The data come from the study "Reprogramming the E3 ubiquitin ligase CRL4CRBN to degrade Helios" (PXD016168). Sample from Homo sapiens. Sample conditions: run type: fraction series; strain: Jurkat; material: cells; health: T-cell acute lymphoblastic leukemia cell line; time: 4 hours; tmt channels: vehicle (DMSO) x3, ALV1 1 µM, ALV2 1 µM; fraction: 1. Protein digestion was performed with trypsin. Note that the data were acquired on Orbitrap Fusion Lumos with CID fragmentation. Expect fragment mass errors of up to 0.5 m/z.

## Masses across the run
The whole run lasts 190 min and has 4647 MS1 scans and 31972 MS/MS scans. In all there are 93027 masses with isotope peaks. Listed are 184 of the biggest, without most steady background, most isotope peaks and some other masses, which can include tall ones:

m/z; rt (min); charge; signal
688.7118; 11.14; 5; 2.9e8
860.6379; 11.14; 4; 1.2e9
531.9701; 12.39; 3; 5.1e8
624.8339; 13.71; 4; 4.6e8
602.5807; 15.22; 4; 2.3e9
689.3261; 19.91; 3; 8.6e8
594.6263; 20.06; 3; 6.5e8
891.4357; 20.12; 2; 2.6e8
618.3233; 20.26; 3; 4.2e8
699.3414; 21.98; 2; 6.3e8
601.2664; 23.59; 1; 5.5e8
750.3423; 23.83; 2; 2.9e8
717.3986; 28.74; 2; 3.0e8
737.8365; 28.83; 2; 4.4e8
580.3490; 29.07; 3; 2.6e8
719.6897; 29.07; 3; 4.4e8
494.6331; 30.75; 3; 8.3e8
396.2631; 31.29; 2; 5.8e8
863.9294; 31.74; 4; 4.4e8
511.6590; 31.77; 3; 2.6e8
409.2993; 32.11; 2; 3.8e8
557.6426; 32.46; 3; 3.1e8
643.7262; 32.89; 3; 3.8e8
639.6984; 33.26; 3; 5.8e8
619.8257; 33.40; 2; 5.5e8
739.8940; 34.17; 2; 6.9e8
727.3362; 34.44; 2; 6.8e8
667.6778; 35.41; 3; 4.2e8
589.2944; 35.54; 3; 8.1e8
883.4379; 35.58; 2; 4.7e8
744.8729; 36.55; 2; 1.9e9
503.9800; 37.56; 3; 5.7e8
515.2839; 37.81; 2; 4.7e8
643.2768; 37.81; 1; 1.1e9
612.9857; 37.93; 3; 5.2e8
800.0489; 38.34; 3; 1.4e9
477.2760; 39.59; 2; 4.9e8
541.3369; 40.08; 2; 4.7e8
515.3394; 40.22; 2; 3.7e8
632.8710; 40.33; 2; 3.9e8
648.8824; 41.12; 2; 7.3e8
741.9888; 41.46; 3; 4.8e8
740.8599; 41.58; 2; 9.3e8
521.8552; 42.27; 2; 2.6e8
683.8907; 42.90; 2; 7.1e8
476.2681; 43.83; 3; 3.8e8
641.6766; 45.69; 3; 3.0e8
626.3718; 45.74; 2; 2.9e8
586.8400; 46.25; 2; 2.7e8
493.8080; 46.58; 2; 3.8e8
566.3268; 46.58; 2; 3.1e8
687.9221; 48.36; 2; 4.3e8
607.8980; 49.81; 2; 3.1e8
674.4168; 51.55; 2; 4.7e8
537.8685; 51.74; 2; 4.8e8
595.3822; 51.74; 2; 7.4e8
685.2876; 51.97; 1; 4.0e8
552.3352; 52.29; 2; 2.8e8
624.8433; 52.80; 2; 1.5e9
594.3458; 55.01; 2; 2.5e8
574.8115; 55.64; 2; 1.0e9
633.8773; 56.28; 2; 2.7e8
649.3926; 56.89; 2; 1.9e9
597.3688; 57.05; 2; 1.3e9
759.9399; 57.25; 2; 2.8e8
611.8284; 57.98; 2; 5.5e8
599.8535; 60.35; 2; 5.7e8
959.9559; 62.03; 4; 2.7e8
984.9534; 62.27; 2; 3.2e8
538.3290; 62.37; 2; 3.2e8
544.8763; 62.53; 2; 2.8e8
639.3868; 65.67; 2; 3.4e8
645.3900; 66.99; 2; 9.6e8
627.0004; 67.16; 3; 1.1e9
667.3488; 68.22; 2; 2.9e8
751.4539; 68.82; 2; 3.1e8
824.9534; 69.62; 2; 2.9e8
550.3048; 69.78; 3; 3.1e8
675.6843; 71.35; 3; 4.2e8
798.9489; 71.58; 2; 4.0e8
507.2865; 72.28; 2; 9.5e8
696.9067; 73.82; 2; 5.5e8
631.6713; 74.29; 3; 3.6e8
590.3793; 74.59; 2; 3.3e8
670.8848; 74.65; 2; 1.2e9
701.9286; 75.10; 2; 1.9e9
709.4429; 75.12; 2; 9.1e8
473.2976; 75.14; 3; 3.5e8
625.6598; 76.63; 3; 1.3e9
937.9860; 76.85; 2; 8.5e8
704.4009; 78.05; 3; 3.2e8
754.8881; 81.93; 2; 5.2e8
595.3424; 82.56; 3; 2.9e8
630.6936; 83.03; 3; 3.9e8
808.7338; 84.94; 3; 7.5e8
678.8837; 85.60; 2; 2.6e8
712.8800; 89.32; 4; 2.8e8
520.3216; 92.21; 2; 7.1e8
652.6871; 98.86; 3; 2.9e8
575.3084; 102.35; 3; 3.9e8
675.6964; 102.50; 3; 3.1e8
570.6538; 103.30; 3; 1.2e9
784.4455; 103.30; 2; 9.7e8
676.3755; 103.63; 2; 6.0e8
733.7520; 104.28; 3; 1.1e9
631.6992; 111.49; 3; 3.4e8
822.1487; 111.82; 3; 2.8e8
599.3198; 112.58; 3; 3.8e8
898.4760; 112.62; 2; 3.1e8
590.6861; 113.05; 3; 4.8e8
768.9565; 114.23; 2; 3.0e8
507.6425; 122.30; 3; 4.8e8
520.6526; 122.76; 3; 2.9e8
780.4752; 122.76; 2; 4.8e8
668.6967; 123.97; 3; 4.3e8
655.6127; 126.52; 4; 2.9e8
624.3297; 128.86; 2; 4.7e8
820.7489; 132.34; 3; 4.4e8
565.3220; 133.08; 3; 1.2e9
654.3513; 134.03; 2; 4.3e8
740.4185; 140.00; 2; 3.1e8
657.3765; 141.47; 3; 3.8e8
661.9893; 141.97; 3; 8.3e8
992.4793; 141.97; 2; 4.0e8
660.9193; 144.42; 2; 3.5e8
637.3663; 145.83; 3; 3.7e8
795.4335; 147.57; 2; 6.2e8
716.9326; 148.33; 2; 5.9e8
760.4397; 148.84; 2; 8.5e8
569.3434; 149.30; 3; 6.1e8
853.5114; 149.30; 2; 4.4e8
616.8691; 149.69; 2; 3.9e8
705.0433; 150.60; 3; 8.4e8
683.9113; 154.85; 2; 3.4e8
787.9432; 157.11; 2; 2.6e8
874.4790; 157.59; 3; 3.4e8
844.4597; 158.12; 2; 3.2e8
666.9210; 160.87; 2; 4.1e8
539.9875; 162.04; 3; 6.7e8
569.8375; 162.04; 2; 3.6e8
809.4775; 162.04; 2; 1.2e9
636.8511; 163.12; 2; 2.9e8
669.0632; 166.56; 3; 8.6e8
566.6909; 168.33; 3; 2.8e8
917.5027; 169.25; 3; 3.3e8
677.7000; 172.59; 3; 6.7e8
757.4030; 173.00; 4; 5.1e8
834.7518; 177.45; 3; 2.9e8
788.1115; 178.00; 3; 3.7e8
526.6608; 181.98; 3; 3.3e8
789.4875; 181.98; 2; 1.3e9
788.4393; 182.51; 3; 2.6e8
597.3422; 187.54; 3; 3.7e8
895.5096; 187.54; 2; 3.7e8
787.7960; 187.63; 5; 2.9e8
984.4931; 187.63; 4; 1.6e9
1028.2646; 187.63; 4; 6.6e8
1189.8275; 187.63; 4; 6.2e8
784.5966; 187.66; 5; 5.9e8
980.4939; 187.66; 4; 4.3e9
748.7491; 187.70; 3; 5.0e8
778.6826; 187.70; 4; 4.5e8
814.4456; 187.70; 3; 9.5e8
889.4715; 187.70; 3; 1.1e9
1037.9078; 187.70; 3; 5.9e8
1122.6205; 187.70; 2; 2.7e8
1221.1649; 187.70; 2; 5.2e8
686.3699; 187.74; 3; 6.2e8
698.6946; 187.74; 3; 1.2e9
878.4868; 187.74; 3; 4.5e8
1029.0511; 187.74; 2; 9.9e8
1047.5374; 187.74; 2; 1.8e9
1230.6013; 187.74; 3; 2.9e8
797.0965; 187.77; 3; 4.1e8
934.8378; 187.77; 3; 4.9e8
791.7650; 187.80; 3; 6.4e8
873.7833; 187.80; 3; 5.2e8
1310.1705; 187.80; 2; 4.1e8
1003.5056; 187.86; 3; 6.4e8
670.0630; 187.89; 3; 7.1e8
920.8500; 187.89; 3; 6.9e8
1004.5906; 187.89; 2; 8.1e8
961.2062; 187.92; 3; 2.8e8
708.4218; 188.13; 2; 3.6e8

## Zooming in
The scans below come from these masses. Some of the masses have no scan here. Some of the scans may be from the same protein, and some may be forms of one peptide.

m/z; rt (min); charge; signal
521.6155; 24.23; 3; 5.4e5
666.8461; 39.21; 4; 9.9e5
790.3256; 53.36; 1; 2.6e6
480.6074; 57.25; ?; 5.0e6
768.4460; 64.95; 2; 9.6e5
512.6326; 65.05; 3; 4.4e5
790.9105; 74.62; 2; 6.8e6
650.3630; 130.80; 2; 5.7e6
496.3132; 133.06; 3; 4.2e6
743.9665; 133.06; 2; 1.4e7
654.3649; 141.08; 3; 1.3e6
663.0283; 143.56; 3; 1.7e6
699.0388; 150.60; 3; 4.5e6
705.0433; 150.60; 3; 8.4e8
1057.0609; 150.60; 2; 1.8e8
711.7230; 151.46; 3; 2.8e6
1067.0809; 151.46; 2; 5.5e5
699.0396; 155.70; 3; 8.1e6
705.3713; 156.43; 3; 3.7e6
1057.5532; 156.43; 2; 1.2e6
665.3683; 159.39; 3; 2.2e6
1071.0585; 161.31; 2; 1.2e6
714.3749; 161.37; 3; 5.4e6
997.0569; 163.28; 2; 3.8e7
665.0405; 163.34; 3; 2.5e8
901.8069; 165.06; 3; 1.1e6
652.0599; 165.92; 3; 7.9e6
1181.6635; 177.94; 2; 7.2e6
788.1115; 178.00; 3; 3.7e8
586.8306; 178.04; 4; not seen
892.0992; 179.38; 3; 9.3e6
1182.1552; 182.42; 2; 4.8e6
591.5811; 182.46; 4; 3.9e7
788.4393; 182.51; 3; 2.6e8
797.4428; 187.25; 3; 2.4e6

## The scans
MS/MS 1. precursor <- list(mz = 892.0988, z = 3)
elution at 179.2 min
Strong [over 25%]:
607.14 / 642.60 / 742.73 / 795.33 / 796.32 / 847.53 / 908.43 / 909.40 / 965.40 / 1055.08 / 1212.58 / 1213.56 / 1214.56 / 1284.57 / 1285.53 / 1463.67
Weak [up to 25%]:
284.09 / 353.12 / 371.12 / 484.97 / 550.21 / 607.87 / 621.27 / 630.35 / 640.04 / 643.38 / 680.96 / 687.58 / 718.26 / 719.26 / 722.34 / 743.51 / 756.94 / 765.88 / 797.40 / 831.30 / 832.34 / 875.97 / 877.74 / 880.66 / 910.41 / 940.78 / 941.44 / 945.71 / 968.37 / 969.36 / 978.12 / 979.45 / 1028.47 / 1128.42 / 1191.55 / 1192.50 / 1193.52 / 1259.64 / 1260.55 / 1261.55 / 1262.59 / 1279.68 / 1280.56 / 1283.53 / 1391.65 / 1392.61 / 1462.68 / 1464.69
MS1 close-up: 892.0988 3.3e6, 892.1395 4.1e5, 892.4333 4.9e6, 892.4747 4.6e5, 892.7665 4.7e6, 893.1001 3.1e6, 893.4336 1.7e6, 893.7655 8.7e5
ID: (+229.16)-DSTFDLPADSIAPFHIC(+57.02)YYGR
Probability: 0.90
Protein: Cap-specific mRNA (nucleoside-2'-O-)-methyltransferase 1 (CMTR1, Q8N1G2)
Fragment ions:
908.43: b6
1212.58: y9
795.33: b5
742.73: y12++
642.60: y10++
1283.53: y10
718.26: y5
1260.55: b10-H2O
1191.55: b9
640.04: b10++
1462.68: b12
831.30: y6
979.45: b16++
968.37: y7
1392.61: b11 iso1
1391.65: b11

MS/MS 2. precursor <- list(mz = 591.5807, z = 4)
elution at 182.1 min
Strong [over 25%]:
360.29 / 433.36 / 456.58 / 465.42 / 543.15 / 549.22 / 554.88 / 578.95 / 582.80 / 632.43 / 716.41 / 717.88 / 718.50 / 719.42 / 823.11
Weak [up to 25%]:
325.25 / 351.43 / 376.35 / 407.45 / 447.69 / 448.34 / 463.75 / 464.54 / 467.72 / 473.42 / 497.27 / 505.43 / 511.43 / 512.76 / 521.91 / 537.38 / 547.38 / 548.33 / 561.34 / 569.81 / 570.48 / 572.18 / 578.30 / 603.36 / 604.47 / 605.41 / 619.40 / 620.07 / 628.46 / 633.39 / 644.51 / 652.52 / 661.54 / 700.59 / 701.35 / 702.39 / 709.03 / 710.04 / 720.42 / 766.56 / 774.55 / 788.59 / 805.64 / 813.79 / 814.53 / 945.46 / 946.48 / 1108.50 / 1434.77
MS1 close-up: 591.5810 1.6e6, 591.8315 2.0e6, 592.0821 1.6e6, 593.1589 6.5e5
ID: (+229.16)-AFLASPEYVNLPINGN(+0.98)GK(+229.16)
Probability: 0.85
Next best: (+229.16)-AFLASPEYVNLPIN(+0.98)GNGK(+229.16), probability 0.10
The peaks do not settle the modification site.
Protein: Glutathione S-transferase P (GSTP1, P09211)
Fragment ions (best match):
719.42: y5 or b5
717.88: b11++
465.42: y7++
578.95: y9++
554.88: b8++
433.36: y2
360.29: y5++ or b5++
823.11: y13++ or b13++
632.43: b4
604.47: b9++ or a4
710.04: y11++
628.46: y10++
709.03: b11-H2O++
945.46: b7
605.41: y4
473.42: b7++
661.54: b10++
521.91: y8++
548.33: y3
561.34: b3
376.35: y1
652.52: b10-H2O++
619.40: y10-H2O++
766.56: b12++
633.39: b4 iso1
788.59: a6
1108.50: b8
946.48: b7 iso1
774.55: y12++
1434.77: b11
448.34: b2

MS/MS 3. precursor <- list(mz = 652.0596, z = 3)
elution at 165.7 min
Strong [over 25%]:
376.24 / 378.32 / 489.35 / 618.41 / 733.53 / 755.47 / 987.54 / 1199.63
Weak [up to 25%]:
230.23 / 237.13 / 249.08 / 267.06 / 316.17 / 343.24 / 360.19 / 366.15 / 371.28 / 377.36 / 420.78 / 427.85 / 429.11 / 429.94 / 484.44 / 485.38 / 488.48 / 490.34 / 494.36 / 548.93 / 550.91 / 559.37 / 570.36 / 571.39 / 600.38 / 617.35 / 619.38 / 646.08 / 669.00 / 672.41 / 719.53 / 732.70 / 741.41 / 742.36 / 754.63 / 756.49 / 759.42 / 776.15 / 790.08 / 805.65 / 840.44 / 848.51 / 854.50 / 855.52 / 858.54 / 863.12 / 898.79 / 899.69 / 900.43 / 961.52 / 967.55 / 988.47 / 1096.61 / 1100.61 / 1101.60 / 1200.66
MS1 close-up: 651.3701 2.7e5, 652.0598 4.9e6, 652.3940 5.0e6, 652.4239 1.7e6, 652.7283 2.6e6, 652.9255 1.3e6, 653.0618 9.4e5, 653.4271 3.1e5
ID: (+229.16)-DTLLSVEIVHELK(+229.16)
Probability: 0.99
Protein: Cap-specific mRNA (nucleoside-2'-O-)-methyltransferase 1 (CMTR1, Q8N1G2)
Fragment ions:
733.53: b11++
755.47: y4
618.41: y3
489.35: y2
987.54: b7
378.32: y4++
1199.63: b9
376.24: y1
669.00: b10++
1100.61: b8
494.36: b7++
420.78: b6-H2O++
790.08: b12++
854.50: y5
741.41: b5-H2O
672.41: b4
756.49: y4 iso1
759.42: b5
988.47: b7 iso1
1200.66: b9 iso1
550.91: b8++
619.38: y3 iso1
600.38: b9++ or y3-H2O
427.85: y5++
484.44: y6++
429.94: b6++
858.54: b6
490.34: y2 iso1
1101.60: b8 iso1
559.37: b3
967.55: y6
377.36: y1 iso1
840.44: b6-H2O
855.52: y5 iso1
548.93: y7++
805.65: y12++
1096.61: y7
742.36: b5-H2O iso1

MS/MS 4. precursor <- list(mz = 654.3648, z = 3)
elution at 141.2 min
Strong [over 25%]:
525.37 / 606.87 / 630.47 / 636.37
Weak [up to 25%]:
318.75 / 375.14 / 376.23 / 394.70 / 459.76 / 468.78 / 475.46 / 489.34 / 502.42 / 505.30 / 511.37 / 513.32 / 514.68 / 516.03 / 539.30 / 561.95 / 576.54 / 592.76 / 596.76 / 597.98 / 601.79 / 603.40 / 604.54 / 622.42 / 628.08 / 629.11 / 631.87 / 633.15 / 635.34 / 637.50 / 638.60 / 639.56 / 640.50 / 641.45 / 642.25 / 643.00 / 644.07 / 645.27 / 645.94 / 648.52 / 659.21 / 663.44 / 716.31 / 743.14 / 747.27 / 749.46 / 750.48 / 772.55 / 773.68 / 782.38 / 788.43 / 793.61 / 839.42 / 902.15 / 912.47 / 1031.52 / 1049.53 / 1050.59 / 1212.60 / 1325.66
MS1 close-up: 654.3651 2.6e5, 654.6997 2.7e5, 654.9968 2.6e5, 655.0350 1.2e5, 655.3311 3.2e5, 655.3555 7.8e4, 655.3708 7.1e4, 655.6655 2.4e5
ID: (+229.16)-GPPDADGPLYLPYK(+229.16)
Probability: 0.99
Protein: Ribosome-binding protein 1 (RRBP1, Q9P2E9)
Fragment ions:
636.37: y3
606.87: b10++
525.37: b9++
468.78: b8++
1049.53: b9
637.50: y3 iso1
749.46: y4
318.75: y3++
376.23: y1
839.42: b7
663.44: b11++
459.76: b8-H2O++
539.30: y2
1325.66: b11
1212.60: b10
561.95: y7++
912.47: y5
750.48: y4 iso1
1050.59: b9 iso1
513.32: y6++
1031.52: b9-H2O
782.38: b6

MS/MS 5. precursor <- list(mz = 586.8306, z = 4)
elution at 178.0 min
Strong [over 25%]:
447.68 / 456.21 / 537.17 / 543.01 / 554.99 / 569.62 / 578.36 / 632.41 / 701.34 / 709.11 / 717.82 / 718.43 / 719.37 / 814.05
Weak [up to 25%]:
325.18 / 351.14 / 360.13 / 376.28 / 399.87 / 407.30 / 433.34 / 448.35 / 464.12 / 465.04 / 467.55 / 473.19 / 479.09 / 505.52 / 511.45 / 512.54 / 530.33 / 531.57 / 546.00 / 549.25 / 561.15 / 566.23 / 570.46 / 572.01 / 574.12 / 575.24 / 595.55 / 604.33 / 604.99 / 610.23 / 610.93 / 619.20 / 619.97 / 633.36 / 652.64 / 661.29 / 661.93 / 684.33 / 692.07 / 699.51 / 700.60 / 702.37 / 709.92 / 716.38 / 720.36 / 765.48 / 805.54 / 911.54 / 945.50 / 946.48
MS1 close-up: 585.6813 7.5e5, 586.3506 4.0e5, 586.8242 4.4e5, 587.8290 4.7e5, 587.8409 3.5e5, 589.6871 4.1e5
ID: no confident match

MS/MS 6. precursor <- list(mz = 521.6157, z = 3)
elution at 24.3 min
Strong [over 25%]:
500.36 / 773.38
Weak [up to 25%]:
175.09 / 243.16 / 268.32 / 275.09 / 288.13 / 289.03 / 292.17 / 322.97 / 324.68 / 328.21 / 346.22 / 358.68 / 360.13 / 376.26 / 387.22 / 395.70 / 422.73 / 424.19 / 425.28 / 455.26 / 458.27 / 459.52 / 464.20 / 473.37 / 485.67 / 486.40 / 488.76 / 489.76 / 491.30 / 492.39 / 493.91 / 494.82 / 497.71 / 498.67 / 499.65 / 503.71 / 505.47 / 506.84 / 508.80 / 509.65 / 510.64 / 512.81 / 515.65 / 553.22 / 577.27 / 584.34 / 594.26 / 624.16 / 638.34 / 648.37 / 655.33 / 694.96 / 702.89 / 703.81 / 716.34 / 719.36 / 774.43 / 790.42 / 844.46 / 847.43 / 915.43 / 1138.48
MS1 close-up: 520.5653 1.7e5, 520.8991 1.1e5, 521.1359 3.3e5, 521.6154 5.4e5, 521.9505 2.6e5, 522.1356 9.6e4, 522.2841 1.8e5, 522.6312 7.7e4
ID: (+229.16)-SM(+15.99)IAAAGYQHIR
Probability: 0.99
Protein: Target of rapamycin complex subunit LST8 (MLST8, Q9BVC4)
Fragment ions:
773.38: y6
324.68: b4++
577.27: b3
719.36: b5
360.13: b5++
422.73: y7++
648.37: b4
515.65: precursor-H2O+++
844.46: y7
387.22: y6++
915.43: y8
553.22: y4
716.34: y5
638.34: b10++
847.43: b7
694.96: b11++
458.27: y8++
425.28: y3
464.20: b2
395.70: b6++
790.42: b6
424.19: b7++
493.91: y9++
288.13: y2
358.68: y5++
774.43: y6 iso1
175.09: y1

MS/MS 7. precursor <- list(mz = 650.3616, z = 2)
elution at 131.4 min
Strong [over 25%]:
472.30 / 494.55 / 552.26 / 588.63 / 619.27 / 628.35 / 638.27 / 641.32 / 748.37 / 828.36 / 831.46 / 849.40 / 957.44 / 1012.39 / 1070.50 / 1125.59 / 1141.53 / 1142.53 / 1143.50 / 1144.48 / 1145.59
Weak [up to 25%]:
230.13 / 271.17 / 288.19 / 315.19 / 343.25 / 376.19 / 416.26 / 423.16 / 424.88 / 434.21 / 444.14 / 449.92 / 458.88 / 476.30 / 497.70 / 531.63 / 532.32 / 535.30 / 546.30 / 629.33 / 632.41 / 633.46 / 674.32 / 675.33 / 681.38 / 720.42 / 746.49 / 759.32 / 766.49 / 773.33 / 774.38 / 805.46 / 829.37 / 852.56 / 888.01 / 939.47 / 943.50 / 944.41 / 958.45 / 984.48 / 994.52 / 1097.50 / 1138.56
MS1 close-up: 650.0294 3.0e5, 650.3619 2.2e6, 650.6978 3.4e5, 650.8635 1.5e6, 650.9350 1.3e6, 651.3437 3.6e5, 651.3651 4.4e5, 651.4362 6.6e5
ID: (+229.16)-LEFETYLR
Probability: 0.99
Protein: DNA repair protein complementing XP-C cells (XPC, Q01831)
Fragment ions:
748.37: b4
552.26: y4
1012.39: b6
1125.59: b7
957.44: y7
828.36: y6
849.40: b5
472.30: b2
641.32: precursor-H2O++
619.27: b3
994.52: b6-H2O
343.25: b1
315.19: a1
681.38: y5
984.48: a6
271.17: y2-NH3
444.14: a2
434.21: y3-NH3
829.37: y6 iso1
939.47: y7-H2O
288.19: y2
958.45: y7 iso1
1097.50: a7

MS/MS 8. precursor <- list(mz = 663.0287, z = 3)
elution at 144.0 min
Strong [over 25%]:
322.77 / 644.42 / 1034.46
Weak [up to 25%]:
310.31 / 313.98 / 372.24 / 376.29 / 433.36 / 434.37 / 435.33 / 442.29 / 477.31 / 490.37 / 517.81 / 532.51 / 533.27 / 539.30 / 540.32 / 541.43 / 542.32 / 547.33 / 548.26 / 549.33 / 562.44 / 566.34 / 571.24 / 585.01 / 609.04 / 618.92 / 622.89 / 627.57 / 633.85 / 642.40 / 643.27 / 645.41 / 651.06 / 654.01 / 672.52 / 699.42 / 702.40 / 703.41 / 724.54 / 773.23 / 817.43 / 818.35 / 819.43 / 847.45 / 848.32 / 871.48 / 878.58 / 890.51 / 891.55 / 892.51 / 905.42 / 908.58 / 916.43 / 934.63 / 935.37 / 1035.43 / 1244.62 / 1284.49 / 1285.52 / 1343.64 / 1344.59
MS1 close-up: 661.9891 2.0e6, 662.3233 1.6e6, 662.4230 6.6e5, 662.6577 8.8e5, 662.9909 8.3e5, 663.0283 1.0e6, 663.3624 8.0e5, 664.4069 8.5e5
ID: (+229.16)-EGPWGDYPLVPGNK(+229.16)
Probability: 0.99
Protein: Putative phospholipase B-like 2 (PLBD2, Q8NHP8)
Fragment ions:
644.42: y4
322.77: y4++
1034.46: b7
566.34: b8++
645.41: y4 iso1
1343.64: b10
622.89: b9++
517.81: b7++
1244.62: b9
477.31: y7++
672.52: b10++
871.48: b6
547.33: y3
1035.43: b7 iso1
372.24: y5++
1344.59: b10 iso1
376.29: y1
490.37: y2
699.42: b4

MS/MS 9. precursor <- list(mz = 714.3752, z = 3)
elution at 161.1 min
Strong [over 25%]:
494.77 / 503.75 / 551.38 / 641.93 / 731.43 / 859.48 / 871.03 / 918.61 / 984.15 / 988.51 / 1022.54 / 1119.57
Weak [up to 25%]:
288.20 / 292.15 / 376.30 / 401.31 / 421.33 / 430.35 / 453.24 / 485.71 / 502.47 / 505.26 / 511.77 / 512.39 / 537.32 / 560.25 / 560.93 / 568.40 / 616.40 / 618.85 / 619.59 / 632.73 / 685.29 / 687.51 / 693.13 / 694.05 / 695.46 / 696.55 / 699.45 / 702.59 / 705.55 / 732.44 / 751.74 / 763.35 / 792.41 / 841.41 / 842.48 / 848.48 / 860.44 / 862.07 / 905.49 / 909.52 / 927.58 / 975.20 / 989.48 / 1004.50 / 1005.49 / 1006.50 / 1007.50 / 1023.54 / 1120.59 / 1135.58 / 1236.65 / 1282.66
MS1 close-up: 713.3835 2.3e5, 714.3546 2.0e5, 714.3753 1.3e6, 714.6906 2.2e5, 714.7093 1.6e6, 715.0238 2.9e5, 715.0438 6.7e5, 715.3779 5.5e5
ID: (+229.16)-FQDGDLTLYQS(+27.99)NTILR
Probability: 0.90
Protein: Glutathione S-transferase P (GSTP1, P09211)
Fragment ions:
551.38: b8-H2O++
1022.54: y8
859.48: y7
918.61: b14-H2O++
731.43: y6
1119.57: b8
641.93: b9++
871.03: b13++
984.15: b15++
988.51: b7-H2O
1006.50: b7
511.77: y8++
560.25: b8++
905.49: b6
568.40: y9++
1023.54: y8 iso1
927.58: b14++
288.20: y2
862.07: b13-H2O++
792.41: b5
618.85: y10++
763.35: b11++
1005.49: y8-NH3
1135.58: y9
616.40: y5
502.47: y4
1120.59: b8 iso1
860.44: y7 iso1
842.48: y7-NH3
401.31: y3
732.44: y6 iso1
1007.50: b7 iso1
1004.50: y8-H2O
1282.66: b9
430.35: y7++
841.41: y7-H2O
1236.65: y10
505.26: b2

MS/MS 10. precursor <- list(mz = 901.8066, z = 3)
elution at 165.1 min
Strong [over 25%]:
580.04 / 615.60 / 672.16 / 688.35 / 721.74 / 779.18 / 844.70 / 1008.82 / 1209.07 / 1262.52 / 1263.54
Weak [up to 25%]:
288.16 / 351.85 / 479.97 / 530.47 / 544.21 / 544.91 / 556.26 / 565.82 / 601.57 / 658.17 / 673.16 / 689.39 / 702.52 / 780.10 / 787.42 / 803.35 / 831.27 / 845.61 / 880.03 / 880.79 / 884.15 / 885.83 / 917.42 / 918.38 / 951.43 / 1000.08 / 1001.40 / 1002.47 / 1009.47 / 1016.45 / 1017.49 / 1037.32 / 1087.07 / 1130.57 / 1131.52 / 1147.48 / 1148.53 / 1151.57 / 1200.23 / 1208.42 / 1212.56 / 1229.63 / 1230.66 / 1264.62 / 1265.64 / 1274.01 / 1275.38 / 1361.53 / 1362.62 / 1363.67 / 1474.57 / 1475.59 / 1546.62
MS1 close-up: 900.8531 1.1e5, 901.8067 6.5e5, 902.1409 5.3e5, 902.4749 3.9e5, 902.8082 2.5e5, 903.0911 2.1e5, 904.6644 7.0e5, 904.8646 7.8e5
ID: (+229.16)-K(+229.16)DQQEAALVDMVNDGVEDLR
Probability: 0.99
Protein: Glutathione S-transferase P (GSTP1, P09211)
Fragment ions:
779.18: b10++
672.16: b8++
615.60: b7++
844.70: b11++
721.74: b9++
1209.07: b18++
1008.82: b14++
580.04: b6++
688.35: y6
1262.52: y11
917.42: y8
1147.48: y10
351.85: b2++
544.21: b5++
1016.45: y9
1148.53: y10 iso1
1361.53: y12
1229.63: b7
918.38: y8 iso1
288.16: y2
689.39: y6 iso1
1130.57: a6 or y10-NH3
1037.32: b15++
1017.49: y9 iso1
1151.57: b17++
1001.40: y18++
803.35: y7
1265.64: b19++
951.43: b13++
702.52: b2
1230.66: b7 iso1
479.97: b4++
1474.57: y13
1212.56: b7-NH3

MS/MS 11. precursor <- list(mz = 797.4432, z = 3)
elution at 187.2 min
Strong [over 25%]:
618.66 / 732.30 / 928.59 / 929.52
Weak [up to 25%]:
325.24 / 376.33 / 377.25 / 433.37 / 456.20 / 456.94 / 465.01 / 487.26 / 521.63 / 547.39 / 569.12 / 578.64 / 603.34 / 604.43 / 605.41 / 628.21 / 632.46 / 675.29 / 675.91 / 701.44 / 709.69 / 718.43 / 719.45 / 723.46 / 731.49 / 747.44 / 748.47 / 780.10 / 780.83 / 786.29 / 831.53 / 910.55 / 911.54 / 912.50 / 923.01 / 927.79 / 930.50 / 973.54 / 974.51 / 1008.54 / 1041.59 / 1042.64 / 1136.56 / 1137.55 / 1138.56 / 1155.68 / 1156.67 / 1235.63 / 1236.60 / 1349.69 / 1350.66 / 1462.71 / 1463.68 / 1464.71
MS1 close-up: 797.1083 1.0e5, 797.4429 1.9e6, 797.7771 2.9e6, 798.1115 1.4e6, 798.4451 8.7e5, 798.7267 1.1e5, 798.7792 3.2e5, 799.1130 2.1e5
Relative to scan 2, this peptide measures about 27.01 Da heavier. The peaks in common include that scan's b4, y1, y2, y7++ and y9++. Shifted by that mass, divided by the ion's charge: scan 2's b10++ to 675.29.
ID: (+229.16)-AFLAS(+27.99)PEYVNLPINGNGK(+229.16)
Probability: 0.85
Protein: Glutathione S-transferase P (GSTP1, P09211)
Fragment ions:
732.30: b11++
928.59: y7
618.66: b9++
929.52: y7 iso1
465.01: y7++
718.43: y5
911.54: y7-NH3
1462.71: b11
973.54: b7
912.50: y7-NH3 iso1
974.51: b7 iso1
1136.56: b8
433.37: y2
578.64: y9++
675.29: b10++
1235.63: b9
747.44: b5
701.44: y5-NH3
910.55: y7-H2O
1155.68: y9
1349.69: b10
632.46: b4
547.39: y3
748.47: b5 iso1
831.53: y6
376.33: y1

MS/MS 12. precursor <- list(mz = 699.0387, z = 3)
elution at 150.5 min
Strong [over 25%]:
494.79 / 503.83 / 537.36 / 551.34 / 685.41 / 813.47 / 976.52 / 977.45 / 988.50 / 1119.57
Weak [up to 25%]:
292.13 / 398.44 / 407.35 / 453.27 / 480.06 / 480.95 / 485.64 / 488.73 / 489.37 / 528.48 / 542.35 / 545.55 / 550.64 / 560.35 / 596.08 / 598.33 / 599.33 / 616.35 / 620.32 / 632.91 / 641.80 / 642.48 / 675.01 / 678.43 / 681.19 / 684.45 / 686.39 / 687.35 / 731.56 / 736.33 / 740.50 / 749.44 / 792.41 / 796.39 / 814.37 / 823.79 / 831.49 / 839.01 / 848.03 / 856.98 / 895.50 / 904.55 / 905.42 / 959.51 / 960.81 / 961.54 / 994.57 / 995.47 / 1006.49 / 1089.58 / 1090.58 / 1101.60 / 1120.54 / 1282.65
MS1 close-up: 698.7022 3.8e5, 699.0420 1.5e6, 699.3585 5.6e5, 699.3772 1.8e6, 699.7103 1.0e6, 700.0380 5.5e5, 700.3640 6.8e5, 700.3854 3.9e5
Relative to scan 9, the neutral mass is about 46.01 Da lighter. Shared peaks include that scan's b5, b6, b7, b8, b8++, b9, b9++ and y5. Shifted by that mass, divided by the ion's charge: that scan's b11++ to 740.50, b13++ to 848.03, b14++ to 904.55, y6 to 685.41, y7 to 813.47.
ID: (+229.16)-FQDGDLTLYQS(-18.01)NTILR
Probability: 0.75
Next best: (+229.16)-FQDGDLTLYQSNT(-18.01)ILR, probability 0.10
The peaks do not settle the modification site.
Protein: Glutathione S-transferase P (GSTP1, P09211)
Fragment ions (best match):
551.34: b8-H2O++
813.47: y7
976.52: y8
1119.57: b8
685.41: y6
988.50: b7-H2O
503.83: b7++
814.37: y7 iso1
1006.49: b7
792.41: b5
641.80: b9++
905.42: b6
632.91: b9-H2O++
740.50: b11++
598.33: y5-H2O
616.35: y5
560.35: b8++
545.55: y9++
488.73: y8++
904.55: b14++
407.35: y7++
848.03: b13++
959.51: y8-NH3
1101.60: b8-H2O
620.32: b3
1120.54: b8 iso1
1282.65: b9
596.08: y10++
1089.58: y9
895.50: b14-H2O++
839.01: b13-H2O++
1090.58: y9 iso1
731.56: b11-H2O++

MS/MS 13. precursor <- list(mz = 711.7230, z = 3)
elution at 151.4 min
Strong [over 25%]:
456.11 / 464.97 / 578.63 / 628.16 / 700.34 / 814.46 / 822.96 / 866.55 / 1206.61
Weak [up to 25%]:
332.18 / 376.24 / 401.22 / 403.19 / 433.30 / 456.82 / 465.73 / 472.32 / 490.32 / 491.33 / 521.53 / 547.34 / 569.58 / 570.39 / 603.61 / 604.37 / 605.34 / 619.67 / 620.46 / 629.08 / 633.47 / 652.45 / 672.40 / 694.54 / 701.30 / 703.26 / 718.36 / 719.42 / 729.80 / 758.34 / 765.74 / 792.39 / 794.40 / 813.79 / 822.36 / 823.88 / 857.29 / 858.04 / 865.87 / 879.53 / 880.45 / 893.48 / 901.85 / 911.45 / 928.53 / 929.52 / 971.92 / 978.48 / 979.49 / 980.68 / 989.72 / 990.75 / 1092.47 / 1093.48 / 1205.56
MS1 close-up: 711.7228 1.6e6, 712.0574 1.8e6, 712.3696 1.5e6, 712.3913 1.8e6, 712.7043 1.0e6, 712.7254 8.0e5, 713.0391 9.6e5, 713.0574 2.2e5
Relative to scan 2, this peptide measures about 230.15 Da lighter. The peaks in common include that scan's y1, y2, y7++, y8++, y9++ and y10++.
ID: AFLASPEYVNLPINGNGK(+229.16)
Probability: 0.99
Protein: Glutathione S-transferase P (GSTP1, P09211)
Fragment ions:
464.97: y7++
628.16: y10++
700.34: y5-H2O
578.63: y9++
814.46: y6-NH3
879.53: b8 or b17++
1205.56: b11
490.32: b5
604.37: y4
521.53: y8++
433.30: y2
978.48: b9
928.53: y7
901.85: y15++
547.34: y3
701.30: y5-H2O iso1
718.36: y5
603.61: b11++
929.52: y7 iso1
822.36: y13++
491.33: b5 iso1
794.40: b15++
332.18: b3
472.32: b5-H2O
605.34: y4 iso1
865.87: y14++
403.19: b4
1092.47: b10
911.45: y7-NH3
376.24: y1
719.42: y5 iso1

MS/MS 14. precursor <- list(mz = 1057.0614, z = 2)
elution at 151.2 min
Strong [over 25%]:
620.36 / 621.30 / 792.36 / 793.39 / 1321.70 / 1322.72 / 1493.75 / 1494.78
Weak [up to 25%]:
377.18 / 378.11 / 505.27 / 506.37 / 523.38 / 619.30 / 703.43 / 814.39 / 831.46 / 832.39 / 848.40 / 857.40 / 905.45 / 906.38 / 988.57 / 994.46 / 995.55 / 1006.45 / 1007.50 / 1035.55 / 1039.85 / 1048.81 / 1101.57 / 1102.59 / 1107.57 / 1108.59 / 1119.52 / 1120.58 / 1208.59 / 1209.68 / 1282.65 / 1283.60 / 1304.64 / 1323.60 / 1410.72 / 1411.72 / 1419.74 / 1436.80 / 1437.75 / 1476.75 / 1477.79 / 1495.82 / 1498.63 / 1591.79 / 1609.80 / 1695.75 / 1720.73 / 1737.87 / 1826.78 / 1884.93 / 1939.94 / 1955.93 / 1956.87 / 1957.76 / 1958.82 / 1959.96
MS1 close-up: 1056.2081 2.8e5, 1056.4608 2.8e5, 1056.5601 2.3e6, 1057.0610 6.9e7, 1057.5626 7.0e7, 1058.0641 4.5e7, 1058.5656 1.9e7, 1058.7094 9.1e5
Relative to scan 9, this peptide measures about 28.00 Da lighter. Shared peaks include scan 9's b2, b5, b6, b7, b8 and b9. Moved by the same mass: scan 9's y6 to 703.43, y7 to 831.46, y8 to 994.46, y9 to 1107.57, y10 to 1208.59.
ID: (+229.16)-FQDGDLTLYQSNTILR
Probability: 0.99
Protein: Glutathione S-transferase P (GSTP1, P09211)
Fragment ions:
620.36: b3
792.36: b5
1493.75: y13
1321.70: y11
621.30: b3 iso1
793.39: b5 iso1
1048.81: precursor-NH3++
994.46: y8
905.45: b6
1119.52: b8
1476.75: y13-NH3
831.46: y7
1282.65: b9
1107.57: y9
505.27: b2
377.18: b1
703.43: y6
1208.59: y10
1006.45: b7
1477.79: y13-NH3 iso1
906.38: b6 iso1
988.57: b7-H2O
1102.59: b8-NH3
1101.57: b8-H2O
1410.72: b10
1419.74: y12-NH3
1436.80: y12
814.39: y7-NH3
1695.75: b13-NH3
1304.64: y11-NH3
1591.79: y14-NH3

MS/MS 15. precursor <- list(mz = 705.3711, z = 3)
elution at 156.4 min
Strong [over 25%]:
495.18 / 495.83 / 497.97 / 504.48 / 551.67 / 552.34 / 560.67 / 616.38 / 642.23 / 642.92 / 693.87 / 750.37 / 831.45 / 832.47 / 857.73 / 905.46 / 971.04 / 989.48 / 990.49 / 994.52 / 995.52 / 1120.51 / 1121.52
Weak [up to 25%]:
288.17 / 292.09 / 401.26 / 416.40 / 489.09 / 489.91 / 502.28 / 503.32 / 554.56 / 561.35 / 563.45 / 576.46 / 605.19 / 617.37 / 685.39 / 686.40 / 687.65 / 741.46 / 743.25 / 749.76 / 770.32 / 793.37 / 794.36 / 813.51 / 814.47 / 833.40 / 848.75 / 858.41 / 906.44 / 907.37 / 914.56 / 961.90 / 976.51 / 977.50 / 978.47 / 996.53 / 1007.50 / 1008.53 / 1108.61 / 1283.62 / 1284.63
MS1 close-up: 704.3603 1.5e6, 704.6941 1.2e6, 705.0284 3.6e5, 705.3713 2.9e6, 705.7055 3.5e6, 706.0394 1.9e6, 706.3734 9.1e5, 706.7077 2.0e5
Relative to scan 9, this peptide measures about 27.01 Da lighter. The peaks in common include that scan's b8++, b9++, y2, y3, y4 and y5. Shifted by that mass, divided by the ion's charge: scan 9's b13++ to 857.73, y7++ to 416.40, y8++ to 497.97, y9++ to 554.56, y10++ to 605.19.
ID: (+229.16)-FQ(+0.98)DGDLTLYQSNTILR
Probability: 0.90
Protein: Glutathione S-transferase P (GSTP1, P09211)
Fragment ions:
750.37: b11++
1120.51: b8
994.52: y8
1121.52: b8 iso1
831.45: y7
857.73: b13++
642.23: b9++
616.38: y5
497.97: y8++
989.48: b7-H2O
560.67: b8++
1007.50: b7
502.28: y4
288.17: y2
686.40: y6-NH3
1008.53: b7 iso1
554.56: y9++
977.50: y8-NH3
605.19: y10++
401.26: y3
814.47: y7-NH3
685.39: y6-H2O
813.51: y7-H2O
978.47: y8-NH3 iso1
976.51: y8-H2O
793.37: b5
1283.62: b9
416.40: y7++

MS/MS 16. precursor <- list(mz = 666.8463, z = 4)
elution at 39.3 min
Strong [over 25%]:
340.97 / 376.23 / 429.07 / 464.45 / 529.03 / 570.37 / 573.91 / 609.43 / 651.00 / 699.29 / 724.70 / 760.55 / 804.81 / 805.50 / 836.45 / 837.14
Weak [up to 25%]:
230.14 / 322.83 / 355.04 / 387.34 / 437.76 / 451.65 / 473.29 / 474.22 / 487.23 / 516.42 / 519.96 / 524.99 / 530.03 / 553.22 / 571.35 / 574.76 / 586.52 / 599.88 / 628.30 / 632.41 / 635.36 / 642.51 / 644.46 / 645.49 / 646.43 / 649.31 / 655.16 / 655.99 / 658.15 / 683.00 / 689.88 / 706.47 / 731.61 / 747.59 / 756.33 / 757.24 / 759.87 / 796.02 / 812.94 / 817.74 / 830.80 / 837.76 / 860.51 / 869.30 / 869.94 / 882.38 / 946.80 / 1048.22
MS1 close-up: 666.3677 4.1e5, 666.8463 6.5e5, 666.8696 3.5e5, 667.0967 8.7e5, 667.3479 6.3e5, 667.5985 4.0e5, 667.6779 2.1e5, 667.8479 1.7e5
ID: (+229.16)-REEEEEDAFEDEK(+229.16)PPK(+229.16)
Probability: 0.99
Protein: DNA repair protein complementing XP-C cells (XPC, Q01831)
Fragment ions:
529.03: y5++
573.91: b7++
699.29: b13+++
651.00: y7++
570.37: y3
804.81: b11++
464.45: y4++
724.70: y8++
609.43: b8++
376.23: y1
586.52: y6++
747.59: b10++
473.29: y2
759.87: y9++
516.42: b6++
817.74: y10++
571.35: y3 iso1
451.65: b5++
882.38: y11++
683.00: b9++
474.22: y2 iso1
860.51: b12-H2O++
1048.22: b13++
946.80: y12++
387.34: b4++
322.83: b3++
756.33: b4-NH3
644.46: b3
869.30: b12++
487.23: a2

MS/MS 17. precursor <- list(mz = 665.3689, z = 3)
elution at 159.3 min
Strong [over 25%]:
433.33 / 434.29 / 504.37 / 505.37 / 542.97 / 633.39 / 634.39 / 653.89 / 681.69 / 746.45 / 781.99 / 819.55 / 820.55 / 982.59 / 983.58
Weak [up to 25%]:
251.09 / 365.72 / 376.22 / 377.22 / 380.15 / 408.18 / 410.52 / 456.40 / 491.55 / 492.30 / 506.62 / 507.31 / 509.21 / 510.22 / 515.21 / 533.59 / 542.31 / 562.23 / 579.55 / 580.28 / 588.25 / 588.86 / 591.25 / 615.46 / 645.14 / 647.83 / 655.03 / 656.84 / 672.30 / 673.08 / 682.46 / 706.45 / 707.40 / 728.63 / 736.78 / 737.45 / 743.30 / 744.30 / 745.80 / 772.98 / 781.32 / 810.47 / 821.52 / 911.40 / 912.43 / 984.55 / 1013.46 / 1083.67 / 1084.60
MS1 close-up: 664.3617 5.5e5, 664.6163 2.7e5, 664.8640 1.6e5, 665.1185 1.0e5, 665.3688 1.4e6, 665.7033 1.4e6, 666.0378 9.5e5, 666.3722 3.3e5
ID: (+229.16)-YISLIYTN(+0.98)YEAGK(+229.16)
Probability: 0.95
Protein: Glutathione S-transferase P (GSTP1, P09211)
Fragment ions:
504.37: y3
433.33: y2
819.55: b5
633.39: y4
681.69: b9++
634.39: y4 iso1
505.37: y3 iso1
982.59: b6
434.29: y2 iso1
506.62: y7++
376.22: y1
706.45: b4
579.55: y8-H2O++
1083.67: b7
781.32: b11++
542.31: b7++
745.80: b10++
911.40: y6
456.40: y6++
588.25: y8++
707.40: b4 iso1
645.14: y9++
615.46: y4-H2O
377.22: y1 iso1

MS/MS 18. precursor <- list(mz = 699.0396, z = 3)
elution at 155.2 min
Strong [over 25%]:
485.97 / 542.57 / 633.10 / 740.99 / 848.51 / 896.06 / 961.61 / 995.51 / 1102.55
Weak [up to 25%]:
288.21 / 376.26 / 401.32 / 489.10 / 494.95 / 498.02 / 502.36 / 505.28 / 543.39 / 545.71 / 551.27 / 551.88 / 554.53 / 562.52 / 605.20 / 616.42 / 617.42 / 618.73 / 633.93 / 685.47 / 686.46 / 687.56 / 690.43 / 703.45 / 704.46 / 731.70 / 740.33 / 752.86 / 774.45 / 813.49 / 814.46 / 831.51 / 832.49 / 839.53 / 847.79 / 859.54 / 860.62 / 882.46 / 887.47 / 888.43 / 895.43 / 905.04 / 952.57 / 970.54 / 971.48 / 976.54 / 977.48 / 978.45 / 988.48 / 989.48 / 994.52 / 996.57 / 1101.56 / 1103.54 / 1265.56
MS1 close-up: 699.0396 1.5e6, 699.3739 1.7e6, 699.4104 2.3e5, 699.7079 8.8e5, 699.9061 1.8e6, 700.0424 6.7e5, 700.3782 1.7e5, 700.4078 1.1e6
ID: (+229.16)-FQD(-18.01)GDLTLYQSNTILR
Probability: 0.40
Next best: (+229.16)-FQDGD(-18.01)LTLYQSNTILR, probability 0.40; (+229.16)-FQDGDLT(-18.01)LYQSNTILR, probability 0.05
The peaks do not settle the modification site.
Protein: Glutathione S-transferase P (GSTP1, P09211)
Fragment ions (best match):
542.57: b8-H2O++
633.10: b9++
994.52: y8
831.51: y7
1101.56: b8
494.95: b7++
498.02: y8++
970.54: b7-H2O
988.48: b7
616.42: y5
551.27: b8++
288.21: y2
977.48: y8-NH3
554.53: y9++
887.47: b6
814.46: y7-NH3
686.46: y6-NH3
502.36: y4
401.32: y3
617.42: y5 iso1
740.33: b11++
685.47: y6-H2O
813.49: y7-H2O
505.28: b2
895.43: b14-H2O++
978.45: y8-NH3 iso1
703.45: y6
774.45: b5
976.54: y8-H2O

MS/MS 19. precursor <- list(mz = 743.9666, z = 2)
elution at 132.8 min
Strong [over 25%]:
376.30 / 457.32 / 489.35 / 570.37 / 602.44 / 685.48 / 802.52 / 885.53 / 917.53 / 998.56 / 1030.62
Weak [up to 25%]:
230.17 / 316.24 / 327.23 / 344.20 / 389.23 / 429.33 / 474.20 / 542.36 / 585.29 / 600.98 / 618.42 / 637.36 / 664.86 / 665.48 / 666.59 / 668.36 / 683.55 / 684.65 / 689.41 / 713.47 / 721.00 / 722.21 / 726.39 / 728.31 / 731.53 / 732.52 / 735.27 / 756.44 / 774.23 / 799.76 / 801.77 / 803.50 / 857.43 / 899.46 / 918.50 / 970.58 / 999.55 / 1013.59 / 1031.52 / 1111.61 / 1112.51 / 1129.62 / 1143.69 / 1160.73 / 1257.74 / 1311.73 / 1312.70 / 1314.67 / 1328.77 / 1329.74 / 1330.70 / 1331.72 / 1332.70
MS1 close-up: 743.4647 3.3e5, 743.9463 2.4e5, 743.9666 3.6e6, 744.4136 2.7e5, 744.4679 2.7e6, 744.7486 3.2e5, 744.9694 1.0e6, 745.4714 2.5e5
ID: (+229.16)-NLIDAEIIK(+229.16)
Probability: 0.99
Protein: Kinetochore-associated protein 1 (KNTC1, P50748)
Fragment ions:
685.48: b4
802.52: y5
885.53: b6
917.53: y6
376.30: y1
602.44: y3
998.56: b7
457.32: b2
1030.62: y7
570.37: b3
489.35: y2
735.27: precursor-H2O++
1111.61: b8
344.20: b1
1143.69: y8
429.33: a2
731.53: y4
756.44: b5
542.36: a3
1013.59: y7-NH3
316.24: a1
803.50: y5 iso1
668.36: b4-NH3
713.47: y4-H2O
857.43: a6
918.50: y6 iso1
1031.52: y7 iso1
1112.51: b8 iso1
732.52: y4 iso1
999.55: b7 iso1

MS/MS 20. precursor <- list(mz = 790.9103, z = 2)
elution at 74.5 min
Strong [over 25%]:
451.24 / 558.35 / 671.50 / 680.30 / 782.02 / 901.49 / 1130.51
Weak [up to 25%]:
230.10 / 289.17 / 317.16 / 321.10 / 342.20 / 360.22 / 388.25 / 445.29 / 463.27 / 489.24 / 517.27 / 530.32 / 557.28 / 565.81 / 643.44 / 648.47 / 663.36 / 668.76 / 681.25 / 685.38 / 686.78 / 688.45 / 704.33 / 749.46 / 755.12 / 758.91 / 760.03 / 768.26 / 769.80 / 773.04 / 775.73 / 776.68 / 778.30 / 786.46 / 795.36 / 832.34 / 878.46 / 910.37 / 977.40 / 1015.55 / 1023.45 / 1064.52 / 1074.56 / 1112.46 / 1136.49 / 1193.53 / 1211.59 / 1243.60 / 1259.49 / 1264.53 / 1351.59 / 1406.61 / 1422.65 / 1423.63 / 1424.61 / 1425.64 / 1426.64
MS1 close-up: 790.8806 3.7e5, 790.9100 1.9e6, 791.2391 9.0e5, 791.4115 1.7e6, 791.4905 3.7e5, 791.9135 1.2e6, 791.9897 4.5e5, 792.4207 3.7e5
ID: (+229.16)-SAGLIDDNDLYR
Probability: 0.99
Protein: Ubiquitin-conjugating enzyme E2 G1 (UBE2G1, P62253)
Fragment ions:
680.30: y5
901.49: b7
1130.51: b9
451.24: y3
671.50: b5
782.02: precursor-H2O++
558.35: b4
1193.53: y10
1243.60: b10
1264.53: y11
1023.45: y8
910.37: y7
445.29: b3
795.36: y6
1406.61: b11
317.16: b1
388.25: b2
530.32: a4
663.36: y5-NH3
786.46: b6
1136.49: y9
1015.55: b8
778.30: y6-NH3
321.10: y2-NH3
360.22: a2
681.25: y5 iso1
643.44: a5
1112.46: b9-H2O
289.17: a1

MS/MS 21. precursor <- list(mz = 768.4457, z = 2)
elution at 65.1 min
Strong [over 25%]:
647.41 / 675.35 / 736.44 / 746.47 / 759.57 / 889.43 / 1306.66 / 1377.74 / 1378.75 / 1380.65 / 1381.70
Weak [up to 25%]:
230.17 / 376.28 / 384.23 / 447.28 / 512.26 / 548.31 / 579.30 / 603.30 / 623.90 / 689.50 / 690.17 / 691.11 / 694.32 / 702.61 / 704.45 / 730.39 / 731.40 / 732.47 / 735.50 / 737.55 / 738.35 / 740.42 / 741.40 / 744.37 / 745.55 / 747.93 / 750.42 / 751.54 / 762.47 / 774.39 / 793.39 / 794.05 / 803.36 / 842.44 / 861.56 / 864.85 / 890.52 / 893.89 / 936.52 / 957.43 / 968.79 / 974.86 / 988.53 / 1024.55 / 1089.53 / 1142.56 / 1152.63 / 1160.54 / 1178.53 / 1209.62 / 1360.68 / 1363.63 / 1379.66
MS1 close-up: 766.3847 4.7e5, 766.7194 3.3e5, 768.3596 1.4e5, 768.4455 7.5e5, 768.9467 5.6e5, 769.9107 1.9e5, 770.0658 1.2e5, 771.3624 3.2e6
ID: (+229.16)-PGQYVDVTAK(+229.16)
Probability: 0.99
Protein: Large ribosomal subunit protein uL3m (MRPL3, P09001)
Fragment ions:
889.43: b6
647.41: y4
759.57: precursor-H2O++
675.35: b4
1024.55: y7
861.56: y6
548.31: y3
376.28: y1
512.26: b3
988.53: b7
744.37: y5-H2O
1160.54: b9
447.28: y2
1089.53: b8
762.47: y5
745.55: y5-H2O iso1
1209.62: y9
774.39: b5
890.52: b6 iso1
1142.56: b9-H2O
384.23: b2
1152.63: y8

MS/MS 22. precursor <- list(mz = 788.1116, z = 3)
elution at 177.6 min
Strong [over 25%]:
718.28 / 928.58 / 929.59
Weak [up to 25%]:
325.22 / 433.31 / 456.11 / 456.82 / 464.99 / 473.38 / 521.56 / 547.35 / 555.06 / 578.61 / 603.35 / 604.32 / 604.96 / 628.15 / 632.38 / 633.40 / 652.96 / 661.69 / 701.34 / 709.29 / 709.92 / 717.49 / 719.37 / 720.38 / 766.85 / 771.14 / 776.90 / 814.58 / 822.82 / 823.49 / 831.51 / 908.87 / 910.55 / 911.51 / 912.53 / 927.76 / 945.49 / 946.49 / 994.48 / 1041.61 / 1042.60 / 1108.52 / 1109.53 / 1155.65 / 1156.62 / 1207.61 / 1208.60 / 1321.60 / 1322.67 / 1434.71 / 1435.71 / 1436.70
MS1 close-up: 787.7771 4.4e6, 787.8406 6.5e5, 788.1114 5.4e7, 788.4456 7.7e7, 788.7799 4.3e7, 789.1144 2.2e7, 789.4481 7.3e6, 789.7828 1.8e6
Against scan 13, the neutral mass is about 229.17 Da heavier. Recurring here: scan 13's y2, y3, y4, y5, y7 and y7++. Shifted by that mass: scan 13's b4 to 632.38, b9 to 1207.61, b11 to 1434.71.
ID: (+229.16)-AFLASPEYVNLPINGNGK(+229.16)
Probability: 0.99
Protein: Glutathione S-transferase P (GSTP1, P09211)
Fragment ions:
718.28: y5
928.58: y7
929.59: y7 iso1
464.99: y7++
604.32: y4
555.06: b8++
661.69: b10++
911.51: y7-NH3
1434.71: b11
912.53: y7-NH3 iso1
945.49: b7
433.31: y2
1108.52: b8
1207.61: b9
946.49: b7 iso1
632.38: b4
910.55: y7-H2O
1155.65: y9
547.35: y3
1156.62: y9 iso1
1041.61: y8
633.40: b4 iso1

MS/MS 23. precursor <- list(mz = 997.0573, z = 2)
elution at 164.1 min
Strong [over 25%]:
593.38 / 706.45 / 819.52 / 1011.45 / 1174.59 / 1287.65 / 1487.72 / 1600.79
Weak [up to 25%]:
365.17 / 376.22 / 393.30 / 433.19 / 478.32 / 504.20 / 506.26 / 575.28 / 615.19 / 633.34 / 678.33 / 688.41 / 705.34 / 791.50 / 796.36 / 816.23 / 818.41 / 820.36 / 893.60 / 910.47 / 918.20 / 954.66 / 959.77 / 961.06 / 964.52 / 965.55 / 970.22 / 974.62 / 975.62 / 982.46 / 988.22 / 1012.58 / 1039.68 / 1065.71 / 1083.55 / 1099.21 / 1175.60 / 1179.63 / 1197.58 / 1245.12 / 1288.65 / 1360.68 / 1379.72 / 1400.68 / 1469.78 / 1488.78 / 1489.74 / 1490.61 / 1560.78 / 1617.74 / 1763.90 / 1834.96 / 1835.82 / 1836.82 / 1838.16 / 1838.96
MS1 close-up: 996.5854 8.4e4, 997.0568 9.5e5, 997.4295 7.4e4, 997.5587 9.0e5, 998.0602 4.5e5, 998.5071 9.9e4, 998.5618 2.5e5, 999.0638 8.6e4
Compared with scan 17, the neutral mass is about 0.98 Da lighter. Recurring here: that scan's b4, b5, b6, b7, y1, y2, y3 and y4.
ID: (+229.16)-YISLIYTNYEAGK(+229.16)
Probability: 0.99
Protein: Glutathione S-transferase P (GSTP1, P09211)
Fragment ions:
1174.59: y8
819.52: b5
706.45: b4
1287.65: y9
1487.72: y11
1011.45: y7
593.38: b3
1600.79: y12
1489.74: b10
504.20: y3
982.46: b6
393.30: b1
1400.68: y10
988.22: precursor-H2O++
688.41: b4-H2O
796.36: y5
1560.78: b11
506.26: b2
910.47: y6
1083.55: b7
1360.68: b9
433.19: y2
633.34: y4
1175.60: y8 iso1
1488.78: y11 iso1
1197.58: b8
678.33: a4
575.28: b3-H2O
820.36: b5 iso1
1617.74: b12
478.32: a2
376.22: y1
791.50: a5
1179.63: b8-H2O
365.17: a1
1469.78: y11-H2O
1012.58: y7 iso1
1065.71: b7-H2O
1288.65: y9 iso1
964.52: b6-H2O
1490.61: b10 iso1

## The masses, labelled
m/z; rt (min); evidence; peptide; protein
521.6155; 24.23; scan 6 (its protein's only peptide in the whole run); (+229.16)-SM(+15.99)IAAAGYQHIR; MLST8 (rests on one peptide)
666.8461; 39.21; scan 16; (+229.16)-REEEEEDAFEDEK(+229.16)PPK(+229.16); XPC
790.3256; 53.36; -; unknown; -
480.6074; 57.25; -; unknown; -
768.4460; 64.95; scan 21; (+229.16)-PGQYVDVTAK(+229.16); MRPL3
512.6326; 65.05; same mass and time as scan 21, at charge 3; (+229.16)-PGQYVDVTAK(+229.16); MRPL3
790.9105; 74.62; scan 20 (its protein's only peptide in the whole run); (+229.16)-SAGLIDDNDLYR; UBE2G1 (rests on one peptide)
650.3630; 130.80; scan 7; (+229.16)-LEFETYLR; XPC
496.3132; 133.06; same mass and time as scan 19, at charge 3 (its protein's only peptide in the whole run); (+229.16)-NLIDAEIIK(+229.16); KNTC1 (rests on one peptide)
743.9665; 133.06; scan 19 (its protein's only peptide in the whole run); (+229.16)-NLIDAEIIK(+229.16); KNTC1 (rests on one peptide)
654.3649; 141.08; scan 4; (+229.16)-GPPDADGPLYLPYK(+229.16); RRBP1
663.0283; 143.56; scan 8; (+229.16)-EGPWGDYPLVPGNK(+229.16); PLBD2
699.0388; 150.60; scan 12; (+229.16)-FQDGDLTLYQS(-18.01)NTILR (site uncertain); GSTP1
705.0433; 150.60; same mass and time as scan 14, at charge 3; (+229.16)-FQDGDLTLYQSNTILR; GSTP1
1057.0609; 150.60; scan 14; (+229.16)-FQDGDLTLYQSNTILR; GSTP1
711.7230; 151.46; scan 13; AFLASPEYVNLPINGNGK(+229.16); GSTP1
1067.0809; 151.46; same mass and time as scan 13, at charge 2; AFLASPEYVNLPINGNGK(+229.16); GSTP1
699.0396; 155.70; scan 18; (+229.16)-FQD(-18.01)GDLTLYQSNTILR (site uncertain); GSTP1
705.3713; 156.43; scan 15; (+229.16)-FQ(+0.98)DGDLTLYQSNTILR; GSTP1
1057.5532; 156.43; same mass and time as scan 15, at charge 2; (+229.16)-FQ(+0.98)DGDLTLYQSNTILR; GSTP1
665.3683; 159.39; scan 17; (+229.16)-YISLIYTN(+0.98)YEAGK(+229.16); GSTP1
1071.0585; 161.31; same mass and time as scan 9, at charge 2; (+229.16)-FQDGDLTLYQS(+27.99)NTILR; GSTP1
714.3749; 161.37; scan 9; (+229.16)-FQDGDLTLYQS(+27.99)NTILR; GSTP1
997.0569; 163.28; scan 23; (+229.16)-YISLIYTNYEAGK(+229.16); GSTP1
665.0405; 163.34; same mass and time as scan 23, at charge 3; (+229.16)-YISLIYTNYEAGK(+229.16); GSTP1
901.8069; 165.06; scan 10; (+229.16)-K(+229.16)DQQEAALVDMVNDGVEDLR; GSTP1
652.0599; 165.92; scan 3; (+229.16)-DTLLSVEIVHELK(+229.16); CMTR1
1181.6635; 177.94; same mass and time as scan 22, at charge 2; (+229.16)-AFLASPEYVNLPINGNGK(+229.16); GSTP1
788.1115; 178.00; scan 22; (+229.16)-AFLASPEYVNLPINGNGK(+229.16); GSTP1
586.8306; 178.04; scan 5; unknown; -
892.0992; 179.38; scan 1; (+229.16)-DSTFDLPADSIAPFHIC(+57.02)YYGR; CMTR1
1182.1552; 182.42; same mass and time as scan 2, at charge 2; (+229.16)-AFLASPEYVNLPINGN(+0.98)GK(+229.16) (site uncertain); GSTP1
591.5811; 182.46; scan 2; (+229.16)-AFLASPEYVNLPINGN(+0.98)GK(+229.16) (site uncertain); GSTP1
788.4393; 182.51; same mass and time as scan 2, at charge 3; (+229.16)-AFLASPEYVNLPINGN(+0.98)GK(+229.16) (site uncertain); GSTP1
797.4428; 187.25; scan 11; (+229.16)-AFLAS(+27.99)PEYVNLPINGNGK(+229.16); GSTP1

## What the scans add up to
- Scans 1 and 3: 2 peptides of Cap-specific mRNA (nucleoside-2'-O-)-methyltransferase 1 (CMTR1, Q8N1G2). These scans cover residues 634-646 and 778-798 of its 835 residues.
- Scans 2, 9, 10, 11, 12, 13, 14, 15, 17, 18, 22 and 23: 4 peptides of Glutathione S-transferase P (GSTP1, P09211). These scans cover residues 56-71, 82-101, 104-116 and 192-209 of its 210 residues.
- Scans 7 and 16: 2 peptides of DNA repair protein complementing XP-C cells (XPC, Q01831). These scans cover residues 29-44 and 184-191 of its 940 residues.